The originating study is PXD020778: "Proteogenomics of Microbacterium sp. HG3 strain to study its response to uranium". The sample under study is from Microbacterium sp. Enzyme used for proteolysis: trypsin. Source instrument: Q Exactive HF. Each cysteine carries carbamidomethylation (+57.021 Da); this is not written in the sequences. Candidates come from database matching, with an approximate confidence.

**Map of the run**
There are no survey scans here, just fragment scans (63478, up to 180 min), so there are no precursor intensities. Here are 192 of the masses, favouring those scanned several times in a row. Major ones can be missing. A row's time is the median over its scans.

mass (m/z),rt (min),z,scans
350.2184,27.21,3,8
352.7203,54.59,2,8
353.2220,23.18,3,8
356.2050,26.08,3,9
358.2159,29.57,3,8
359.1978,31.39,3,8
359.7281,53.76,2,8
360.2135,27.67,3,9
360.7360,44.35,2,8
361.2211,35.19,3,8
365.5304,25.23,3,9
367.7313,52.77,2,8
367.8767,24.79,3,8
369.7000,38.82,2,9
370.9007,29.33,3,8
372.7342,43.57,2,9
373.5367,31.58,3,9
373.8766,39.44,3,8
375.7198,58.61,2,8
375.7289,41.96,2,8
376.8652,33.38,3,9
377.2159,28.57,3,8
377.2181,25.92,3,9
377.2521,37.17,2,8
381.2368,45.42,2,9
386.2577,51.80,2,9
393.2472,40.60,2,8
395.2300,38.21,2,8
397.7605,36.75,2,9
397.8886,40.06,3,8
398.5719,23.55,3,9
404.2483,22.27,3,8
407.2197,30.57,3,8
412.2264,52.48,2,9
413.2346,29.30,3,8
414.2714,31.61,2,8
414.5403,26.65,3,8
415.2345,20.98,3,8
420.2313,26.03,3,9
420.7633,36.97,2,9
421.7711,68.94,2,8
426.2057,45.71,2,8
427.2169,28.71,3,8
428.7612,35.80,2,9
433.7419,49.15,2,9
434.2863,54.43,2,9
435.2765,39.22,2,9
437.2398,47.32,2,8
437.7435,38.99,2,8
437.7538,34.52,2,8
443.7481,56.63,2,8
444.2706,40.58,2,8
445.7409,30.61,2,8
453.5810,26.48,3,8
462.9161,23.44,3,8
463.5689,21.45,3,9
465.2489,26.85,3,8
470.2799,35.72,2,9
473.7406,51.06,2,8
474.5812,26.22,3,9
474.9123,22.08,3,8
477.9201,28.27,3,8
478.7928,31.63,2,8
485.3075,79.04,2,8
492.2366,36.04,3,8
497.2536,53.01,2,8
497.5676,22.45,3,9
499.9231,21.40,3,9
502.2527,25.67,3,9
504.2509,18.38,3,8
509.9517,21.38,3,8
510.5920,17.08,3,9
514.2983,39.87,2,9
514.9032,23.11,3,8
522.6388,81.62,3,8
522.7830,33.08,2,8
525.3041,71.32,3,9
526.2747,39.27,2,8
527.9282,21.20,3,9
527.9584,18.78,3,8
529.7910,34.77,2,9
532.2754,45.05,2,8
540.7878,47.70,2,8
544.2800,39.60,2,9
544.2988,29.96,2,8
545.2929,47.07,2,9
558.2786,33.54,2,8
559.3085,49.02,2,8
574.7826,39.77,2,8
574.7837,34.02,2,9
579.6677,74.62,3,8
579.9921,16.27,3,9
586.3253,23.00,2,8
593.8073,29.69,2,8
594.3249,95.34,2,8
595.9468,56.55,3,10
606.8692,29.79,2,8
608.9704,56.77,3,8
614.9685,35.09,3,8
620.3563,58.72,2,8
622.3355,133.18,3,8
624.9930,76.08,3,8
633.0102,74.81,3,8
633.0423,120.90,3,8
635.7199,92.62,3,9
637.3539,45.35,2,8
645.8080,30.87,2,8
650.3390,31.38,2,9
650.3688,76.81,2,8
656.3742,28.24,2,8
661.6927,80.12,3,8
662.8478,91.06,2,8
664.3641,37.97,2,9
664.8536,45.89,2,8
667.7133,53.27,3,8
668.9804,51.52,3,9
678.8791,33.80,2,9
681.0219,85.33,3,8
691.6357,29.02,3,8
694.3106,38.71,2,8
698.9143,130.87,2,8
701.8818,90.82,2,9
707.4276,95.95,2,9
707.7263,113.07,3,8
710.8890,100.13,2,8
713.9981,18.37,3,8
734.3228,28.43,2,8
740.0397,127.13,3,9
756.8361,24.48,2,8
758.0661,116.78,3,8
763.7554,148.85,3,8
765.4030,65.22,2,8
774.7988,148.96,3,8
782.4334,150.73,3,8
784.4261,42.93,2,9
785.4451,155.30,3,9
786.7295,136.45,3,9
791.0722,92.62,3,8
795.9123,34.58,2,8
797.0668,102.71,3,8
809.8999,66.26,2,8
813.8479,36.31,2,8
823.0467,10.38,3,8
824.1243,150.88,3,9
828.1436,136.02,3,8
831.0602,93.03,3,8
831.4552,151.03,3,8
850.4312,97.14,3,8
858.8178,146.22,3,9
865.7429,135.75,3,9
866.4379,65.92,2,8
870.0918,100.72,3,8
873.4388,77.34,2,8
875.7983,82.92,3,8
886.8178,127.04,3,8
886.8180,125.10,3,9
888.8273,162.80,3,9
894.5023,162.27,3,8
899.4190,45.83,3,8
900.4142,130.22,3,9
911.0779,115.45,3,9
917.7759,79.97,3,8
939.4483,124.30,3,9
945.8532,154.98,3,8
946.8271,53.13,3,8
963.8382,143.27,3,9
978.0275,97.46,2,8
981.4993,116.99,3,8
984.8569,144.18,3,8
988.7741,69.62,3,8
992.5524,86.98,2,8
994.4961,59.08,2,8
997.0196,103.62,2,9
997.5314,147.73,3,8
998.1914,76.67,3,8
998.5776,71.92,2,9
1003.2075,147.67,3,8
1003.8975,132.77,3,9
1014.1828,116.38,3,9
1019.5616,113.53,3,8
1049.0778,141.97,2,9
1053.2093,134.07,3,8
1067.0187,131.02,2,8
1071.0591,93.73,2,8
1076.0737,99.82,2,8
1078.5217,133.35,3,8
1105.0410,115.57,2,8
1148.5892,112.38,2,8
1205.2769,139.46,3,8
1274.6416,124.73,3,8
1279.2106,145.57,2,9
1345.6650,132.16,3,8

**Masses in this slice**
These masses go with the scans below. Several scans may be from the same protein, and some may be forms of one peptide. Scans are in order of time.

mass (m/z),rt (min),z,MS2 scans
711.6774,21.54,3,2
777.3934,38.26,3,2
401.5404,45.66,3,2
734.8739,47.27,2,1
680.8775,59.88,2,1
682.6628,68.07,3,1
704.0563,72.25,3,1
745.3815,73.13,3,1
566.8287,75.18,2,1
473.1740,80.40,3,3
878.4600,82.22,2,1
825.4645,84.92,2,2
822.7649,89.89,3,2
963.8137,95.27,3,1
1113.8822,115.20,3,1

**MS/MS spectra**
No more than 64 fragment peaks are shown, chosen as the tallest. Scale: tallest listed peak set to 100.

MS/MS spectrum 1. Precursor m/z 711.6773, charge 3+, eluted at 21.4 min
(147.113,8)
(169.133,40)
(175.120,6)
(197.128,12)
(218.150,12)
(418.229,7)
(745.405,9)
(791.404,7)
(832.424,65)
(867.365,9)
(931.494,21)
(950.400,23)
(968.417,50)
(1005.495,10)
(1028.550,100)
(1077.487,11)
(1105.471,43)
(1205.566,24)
Peptide: AERDTYMTHPVSNQLSQR
P(correct): 0.90
Runners-up: -
Matched peaks:
1028.550 → y9
832.424 → y7
968.417 → b8
1105.471 → b9
169.133 → PV-CO internal
950.400 → b8-H2O
931.494 → y8
197.128 → PV internal
867.365 → b7
745.405 → y6
175.120 → y1

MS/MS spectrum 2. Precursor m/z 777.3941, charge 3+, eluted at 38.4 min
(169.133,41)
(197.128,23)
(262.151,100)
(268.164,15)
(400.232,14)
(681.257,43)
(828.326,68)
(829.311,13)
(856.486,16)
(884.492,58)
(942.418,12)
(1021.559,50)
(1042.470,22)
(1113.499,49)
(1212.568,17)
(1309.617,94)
Peptide: RKDLTAAQHPVATLFGCSDSR
P(correct): 0.90
Runners-up: -
Source protein: Carbonic anhydrase (NMQ05_12100, A0ACD4B2T9, Microbacterium maritypicum)
Matched peaks:
262.151 → y2
1309.617 → y12
828.326 → y7
884.492 → b8
1021.559 → b9
1113.499 → y10
681.257 → y6
169.133 → PV-CO internal
197.128 → PV internal
1042.470 → y9
1212.568 → y11
268.164 → PVA internal
400.232 → b3

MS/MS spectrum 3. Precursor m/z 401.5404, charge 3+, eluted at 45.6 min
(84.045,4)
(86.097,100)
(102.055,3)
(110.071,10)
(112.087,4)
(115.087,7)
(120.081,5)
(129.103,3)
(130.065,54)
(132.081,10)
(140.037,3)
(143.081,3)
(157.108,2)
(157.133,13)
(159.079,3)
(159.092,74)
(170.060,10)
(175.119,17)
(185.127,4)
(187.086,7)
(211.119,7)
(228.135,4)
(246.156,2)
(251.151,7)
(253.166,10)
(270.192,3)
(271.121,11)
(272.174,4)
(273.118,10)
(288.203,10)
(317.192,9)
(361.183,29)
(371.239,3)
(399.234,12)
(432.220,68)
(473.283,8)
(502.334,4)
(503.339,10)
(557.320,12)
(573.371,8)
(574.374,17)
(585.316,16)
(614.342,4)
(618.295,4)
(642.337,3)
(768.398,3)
Peptide: LREWWAARD
P(correct): 0.99
Runners-up: -
Matched peaks:
86.097 → imm(L/I)
159.092 → imm(W)
432.220 → y4
361.183 → y3
585.316 → b4
557.320 → a4
399.234 → b3
273.118 → y2-NH3
253.166 → b2-NH3
115.087 → AA-CO internal
112.087 → imm(R-NH3)
618.295 → y5
84.045 → imm(E-H2O)
102.055 → imm(E)
270.192 → b2
143.081 → AA internal
371.239 → a3

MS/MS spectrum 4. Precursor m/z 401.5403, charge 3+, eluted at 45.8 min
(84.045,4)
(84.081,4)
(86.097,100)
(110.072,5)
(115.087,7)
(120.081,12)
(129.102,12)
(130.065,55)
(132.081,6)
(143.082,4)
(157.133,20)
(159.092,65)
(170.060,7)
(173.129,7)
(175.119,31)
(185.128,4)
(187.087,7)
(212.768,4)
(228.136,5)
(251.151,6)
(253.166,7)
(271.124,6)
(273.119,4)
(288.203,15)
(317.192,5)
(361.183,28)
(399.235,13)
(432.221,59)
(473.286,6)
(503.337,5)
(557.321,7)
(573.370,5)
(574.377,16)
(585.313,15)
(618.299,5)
The same precursor as scan 3 and at about the same time. Shared peaks include scan 3's b3, b4, y3, y4 and y5.
Peptide: LREWWAARD
P(correct): 0.99
Runners-up: -
Matched peaks:
86.097 → imm(L/I)
159.092 → imm(W)
432.221 → y4
361.183 → y3
585.313 → b4
399.235 → b3
115.087 → AA-CO internal
557.321 → a4
253.166 → b2-NH3
618.299 → y5
273.119 → y2-NH3
143.082 → AA internal
84.045 → imm(E-H2O)

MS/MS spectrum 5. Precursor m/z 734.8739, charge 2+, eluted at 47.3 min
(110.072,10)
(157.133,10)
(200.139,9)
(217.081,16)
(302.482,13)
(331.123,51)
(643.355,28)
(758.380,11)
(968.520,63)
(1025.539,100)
Peptide: TDNIGPIDASVNPR
P(correct): 0.90
Runners-up: -
Matched peaks:
1025.539 → y10
968.520 → y9
331.123 → b3
643.355 → y6
217.081 → b2
758.380 → y7

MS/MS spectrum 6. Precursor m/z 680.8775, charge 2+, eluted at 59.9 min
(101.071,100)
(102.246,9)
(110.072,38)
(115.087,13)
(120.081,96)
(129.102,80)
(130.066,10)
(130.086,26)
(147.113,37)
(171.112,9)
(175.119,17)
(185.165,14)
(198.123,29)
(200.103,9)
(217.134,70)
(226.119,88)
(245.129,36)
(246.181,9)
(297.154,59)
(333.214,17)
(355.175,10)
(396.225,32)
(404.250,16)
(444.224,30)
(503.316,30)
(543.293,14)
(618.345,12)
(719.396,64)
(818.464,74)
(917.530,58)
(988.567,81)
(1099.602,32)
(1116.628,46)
Peptide: FPQAVVTDVASVK
P(correct): 0.99
Runners-up: -
Matched peaks:
101.071 → imm(Q)
120.081 → imm(F)
226.119 → PQ internal
988.567 → y10
129.102 → y1-H2O
818.464 → y8
217.134 → a2
719.396 → y7
297.154 → PQA internal
917.530 → y9
1116.628 → y11
147.113 → y1
245.129 → b2
396.225 → PQAV internal
1099.602 → y11-NH3
444.224 → b4
503.316 → y5
198.123 → PQ-CO internal
130.086 → y1-NH3
333.214 → y3
404.250 → y4
543.293 → b5
618.345 → y6
355.175 → b3-H2O
171.112 → AV internal
246.181 → y2
200.103 → QA internal

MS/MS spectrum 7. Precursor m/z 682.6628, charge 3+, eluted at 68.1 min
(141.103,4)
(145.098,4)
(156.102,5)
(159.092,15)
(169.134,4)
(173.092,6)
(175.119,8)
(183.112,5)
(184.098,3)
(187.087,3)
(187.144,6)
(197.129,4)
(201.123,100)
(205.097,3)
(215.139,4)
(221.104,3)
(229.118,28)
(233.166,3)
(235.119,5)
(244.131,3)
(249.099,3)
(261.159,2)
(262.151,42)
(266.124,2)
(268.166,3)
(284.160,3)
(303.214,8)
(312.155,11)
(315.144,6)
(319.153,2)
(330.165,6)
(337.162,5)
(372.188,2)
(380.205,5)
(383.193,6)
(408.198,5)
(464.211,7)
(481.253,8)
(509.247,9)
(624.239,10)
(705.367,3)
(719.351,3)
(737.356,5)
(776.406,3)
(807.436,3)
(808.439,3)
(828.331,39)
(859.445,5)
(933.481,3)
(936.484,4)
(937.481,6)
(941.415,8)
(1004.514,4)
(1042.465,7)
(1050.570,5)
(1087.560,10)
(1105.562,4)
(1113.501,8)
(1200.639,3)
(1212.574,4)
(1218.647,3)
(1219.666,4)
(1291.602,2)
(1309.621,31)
Compared with scan 2, the neutral mass is about 284.19 Da lighter. Recurring here: that scan's y2, y7, y9, y10, y11 and y12. Moved by the same mass: scan 2's b9 to 737.356 (b7 here).
Peptide: DLTAAQHPVATLFGCSDSR
P(correct): 0.99
Runners-up: -
Source protein: Carbonic anhydrase (NMQ05_12100, A0ACD4B2T9, Microbacterium maritypicum)
Matched peaks:
201.123 → a2
262.151 → y2
828.331 → y7
1309.621 → y12
229.118 → b2
312.155 → b3-H2O
1087.560 → b11-H2O
624.239 → y5
941.415 → y8
1113.501 → y10
175.119 → y1
464.211 → y4
1042.465 → y9
383.193 → b4-H2O
330.165 → b3
187.144 → LT-CO internal
173.092 → TA internal
737.356 → b7
337.162 → AQH internal
408.198 → AAQH internal
235.119 → HP internal
169.134 → PV-CO internal
215.139 → LT internal
197.129 → PV internal
1105.562 → b11
1004.514 → b10
1212.574 → y11
145.098 → TA-CO internal
244.131 → TAA internal
1218.647 → b12
1200.639 → b12-H2O
719.351 → b7-H2O
268.166 → PVA internal
933.481 → b9
233.166 → LF-CO internal
205.097 → FG internal
372.188 → TAAQ internal
266.124 → QH internal
261.159 → LF internal
1291.602 → y12-H2O

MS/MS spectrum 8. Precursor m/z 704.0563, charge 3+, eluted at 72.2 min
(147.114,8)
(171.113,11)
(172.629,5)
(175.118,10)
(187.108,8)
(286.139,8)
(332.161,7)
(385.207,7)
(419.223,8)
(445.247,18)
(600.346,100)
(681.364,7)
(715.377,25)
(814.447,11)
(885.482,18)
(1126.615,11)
Peptide: VGLDVGGTKIDAVAVDPSGAIR
P(correct): 0.90
Runners-up: -
Matched peaks:
600.346 → y6
715.377 → y7
885.482 → y9
171.113 → GL internal
814.447 → y8
1126.615 → b12
175.118 → y1
286.139 → GLD internal
385.207 → b4
681.364 → b8-H2O

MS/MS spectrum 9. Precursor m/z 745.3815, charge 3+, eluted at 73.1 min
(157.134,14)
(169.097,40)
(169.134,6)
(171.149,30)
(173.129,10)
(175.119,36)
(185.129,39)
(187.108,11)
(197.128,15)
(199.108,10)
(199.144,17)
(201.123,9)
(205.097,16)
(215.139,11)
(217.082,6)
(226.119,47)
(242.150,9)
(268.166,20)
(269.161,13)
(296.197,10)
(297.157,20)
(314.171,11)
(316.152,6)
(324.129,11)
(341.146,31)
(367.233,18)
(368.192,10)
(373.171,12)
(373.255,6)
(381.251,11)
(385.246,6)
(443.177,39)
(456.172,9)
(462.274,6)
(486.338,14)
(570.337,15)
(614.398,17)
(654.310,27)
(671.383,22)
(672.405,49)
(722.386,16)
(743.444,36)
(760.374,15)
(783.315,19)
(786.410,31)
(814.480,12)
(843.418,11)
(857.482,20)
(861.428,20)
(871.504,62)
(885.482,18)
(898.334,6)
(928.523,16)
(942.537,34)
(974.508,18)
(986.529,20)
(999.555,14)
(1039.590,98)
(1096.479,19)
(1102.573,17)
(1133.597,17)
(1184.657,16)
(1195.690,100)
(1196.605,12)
Peptide: VVDPENPTEDVPAGAAGELVVR
P(correct): 0.99
Runners-up: -
Matched peaks:
1039.590 → y11
871.504 → y9
672.405 → y6
226.119 → PAG internal
443.177 → PTED internal
175.119 → y1
743.444 → y7
942.537 → y10
341.146 → PEN internal
171.149 → a2
654.310 → b6
297.157 → PAGA internal
268.166 → VPA internal
1096.479 → b10
199.144 → b2
486.338 → y4
814.480 → y8
314.171 → b3
368.192 → PAGAA internal
456.172 → DPEN internal
373.255 → y3
Probable second peptide in the scan: RAAAAGFDTLQFTVDTPVAGAR/3 at m/z 745.72, with y6 570.337, y7 671.383, b8 760.374, y8 786.410, y9 885.482, b10 974.508, y10 986.529, y11 1133.597

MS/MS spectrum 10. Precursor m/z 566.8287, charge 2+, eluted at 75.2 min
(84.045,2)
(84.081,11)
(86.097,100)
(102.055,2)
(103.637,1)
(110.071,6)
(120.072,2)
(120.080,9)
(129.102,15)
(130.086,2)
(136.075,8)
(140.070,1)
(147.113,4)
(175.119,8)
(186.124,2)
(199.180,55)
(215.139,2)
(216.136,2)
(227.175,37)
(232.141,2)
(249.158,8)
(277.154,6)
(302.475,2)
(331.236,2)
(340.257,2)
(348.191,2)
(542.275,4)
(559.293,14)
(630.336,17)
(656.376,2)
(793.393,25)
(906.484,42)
Peptide: IILYAPTWR
P(correct): 0.99
Runners-up: -
Matched peaks:
86.097 → imm(L/I)
199.180 → a2
906.484 → y7
227.175 → b2
793.393 → y6
630.336 → y5
559.293 → y4
249.158 → LY-CO internal
175.119 → y1
136.075 → imm(Y)
277.154 → LY internal
542.275 → y4-NH3
340.257 → b3
348.191 → LYA internal

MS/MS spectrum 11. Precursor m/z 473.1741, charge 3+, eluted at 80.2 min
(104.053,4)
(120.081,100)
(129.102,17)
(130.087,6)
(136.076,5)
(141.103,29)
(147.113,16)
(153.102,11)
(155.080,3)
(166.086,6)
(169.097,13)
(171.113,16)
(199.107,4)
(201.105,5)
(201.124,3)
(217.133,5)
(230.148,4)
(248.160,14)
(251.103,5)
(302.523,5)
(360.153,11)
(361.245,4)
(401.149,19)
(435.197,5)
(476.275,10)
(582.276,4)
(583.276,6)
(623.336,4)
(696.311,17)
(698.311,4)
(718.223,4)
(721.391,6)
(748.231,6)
Peptide: unknown
A peptide near this m/z would explain some peaks: DYRFNPFDLTK/3 at m/z 472.57, with y1 147.113, y2 248.160, y3 361.245, b3 435.197, y4 476.275, y5 623.336, b5 696.311

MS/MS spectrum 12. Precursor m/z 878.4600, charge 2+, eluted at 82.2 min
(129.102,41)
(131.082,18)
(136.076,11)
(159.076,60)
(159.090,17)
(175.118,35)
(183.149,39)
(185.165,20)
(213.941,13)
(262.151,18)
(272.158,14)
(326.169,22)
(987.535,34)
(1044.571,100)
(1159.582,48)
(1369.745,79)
Peptide: SALDPLDGPSTVVLESR
P(correct): 0.99
Runners-up: -
Matched peaks:
1044.571 → y10
1369.745 → y13
159.076 → b2
1159.582 → y11
175.118 → y1
987.535 → y9
326.169 → LDP internal
262.151 → y2
131.082 → a2
272.158 → b3

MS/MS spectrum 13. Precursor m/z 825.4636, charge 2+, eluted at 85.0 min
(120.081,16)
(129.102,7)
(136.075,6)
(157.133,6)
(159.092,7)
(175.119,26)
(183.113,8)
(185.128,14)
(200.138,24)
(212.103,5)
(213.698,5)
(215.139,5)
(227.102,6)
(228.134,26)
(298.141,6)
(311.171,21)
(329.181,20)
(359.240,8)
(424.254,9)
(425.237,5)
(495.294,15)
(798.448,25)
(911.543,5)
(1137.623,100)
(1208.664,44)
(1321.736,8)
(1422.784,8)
Peptide: QVTIAPELPGGLDAIR
P(correct): 0.99
Runners-up: -
Matched peaks:
1137.623 → y11
1208.664 → y12
228.134 → b2
175.119 → y1
798.448 → y8
200.138 → a2
311.171 → b3-H2O
329.181 → b3
495.294 → b5-H2O
185.128 → IA internal
424.254 → b4-H2O
359.240 → y3
1321.736 → y13
1422.784 → y14
227.102 → PE internal
298.141 → APE internal
157.133 → IA-CO internal
215.139 → TI internal
212.103 → PGG internal
425.237 → b4-NH3

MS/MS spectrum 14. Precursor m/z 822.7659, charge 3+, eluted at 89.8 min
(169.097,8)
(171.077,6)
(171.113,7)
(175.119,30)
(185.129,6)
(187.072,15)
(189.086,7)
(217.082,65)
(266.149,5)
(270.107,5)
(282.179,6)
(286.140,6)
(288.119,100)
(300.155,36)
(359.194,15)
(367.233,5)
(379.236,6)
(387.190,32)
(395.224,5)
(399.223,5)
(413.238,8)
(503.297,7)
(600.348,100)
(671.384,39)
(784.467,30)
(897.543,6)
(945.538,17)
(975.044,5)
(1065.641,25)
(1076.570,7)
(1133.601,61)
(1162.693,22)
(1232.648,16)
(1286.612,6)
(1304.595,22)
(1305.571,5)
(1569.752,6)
Peptide: TDAVMWDIDRTPPALLAPGATVR
P(correct): 0.99
Runners-up: -
Matched peaks:
600.348 → y6
288.119 → b3
217.082 → b2
671.384 → y7
387.190 → b4
784.467 → y8
175.119 → y1
1065.641 → y11
1162.693 → y12
1304.595 → b11
359.194 → a4
169.097 → PA internal
503.297 → y5
189.086 → a2
171.113 → AV internal
897.543 → y9
1569.752 → b14
286.140 → DAV internal
282.179 → PAL internal
379.236 → PPAL internal
185.129 → AL internal
975.044 → y18++
266.149 → PPA internal
270.107 → b3-H2O
Probable second peptide in the scan: EGLLVGMSSGAAVAAALK/2 at m/z 822.96, with b2 187.072, b3 300.155, b4 413.238, y11 945.538, y13 1133.601

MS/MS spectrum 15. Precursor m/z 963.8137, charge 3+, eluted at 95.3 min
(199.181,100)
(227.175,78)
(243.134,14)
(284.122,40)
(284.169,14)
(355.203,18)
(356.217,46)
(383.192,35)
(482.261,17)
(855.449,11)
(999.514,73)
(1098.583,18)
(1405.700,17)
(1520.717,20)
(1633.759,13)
Peptide: IIEMASEPGEVVLDCFVGSGTTAAVAHK as its M+1 isotope
P(correct): 0.90
Runners-up: -
Matched peaks:
199.181 → a2
227.175 → b2
999.514 → y11
356.217 → b3
284.122 → EPG internal
383.192 → PGEV internal
1520.717 → y15
355.203 → y3
1098.583 → y12
482.261 → PGEVV internal
1405.700 → y14
284.169 → y2
243.134 → IE internal

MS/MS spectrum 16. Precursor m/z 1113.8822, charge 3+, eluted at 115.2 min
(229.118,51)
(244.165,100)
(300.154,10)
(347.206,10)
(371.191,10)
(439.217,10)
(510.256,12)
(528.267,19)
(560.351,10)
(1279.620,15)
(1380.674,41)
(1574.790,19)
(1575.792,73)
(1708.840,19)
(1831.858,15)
Peptide: EVLDAIGDAGYRDVEEVKTAEEDLMFSLPK
P(correct): 0.60
Runners-up: something unlisted, probability 0.40
Matched peaks:
244.165 → y2
229.118 → b2
1380.674 → y12
528.267 → b5
1279.620 → y11
1831.858 → b17
510.256 → b5-H2O
439.217 → b4-H2O
300.154 → LDA internal

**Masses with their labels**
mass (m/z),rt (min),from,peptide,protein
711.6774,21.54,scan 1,AERDTYMTHPVSNQLSQR,-
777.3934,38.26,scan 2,RKDLTAAQHPVATLFGCSDSR,Carbonic anhydrase (A0ACD4B2T9)
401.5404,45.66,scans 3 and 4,LREWWAARD,-
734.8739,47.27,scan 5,TDNIGPIDASVNPR,-
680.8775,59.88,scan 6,FPQAVVTDVASVK,-
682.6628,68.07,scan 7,DLTAAQHPVATLFGCSDSR,Carbonic anhydrase (A0ACD4B2T9)
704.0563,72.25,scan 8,VGLDVGGTKIDAVAVDPSGAIR,-
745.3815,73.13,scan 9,VVDPENPTEDVPAGAAGELVVR,-
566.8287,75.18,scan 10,IILYAPTWR,-
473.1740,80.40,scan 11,unassigned,-
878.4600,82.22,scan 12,SALDPLDGPSTVVLESR,-
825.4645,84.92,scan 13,QVTIAPELPGGLDAIR,-
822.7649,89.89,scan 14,TDAVMWDIDRTPPALLAPGATVR,-
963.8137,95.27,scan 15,IIEMASEPGEVVLDCFVGSGTTAAVAHK as its M+1 isotope,-
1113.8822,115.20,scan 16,EVLDAIGDAGYRDVEEVKTAEEDLMFSLPK (uncertain),-

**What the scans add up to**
- Scans 2 and 7: 2 peptides of Carbonic anhydrase (NMQ05_12100, A0ACD4B2T9, Microbacterium maritypicum). These scans cover residues 36-56 of its 229 residues.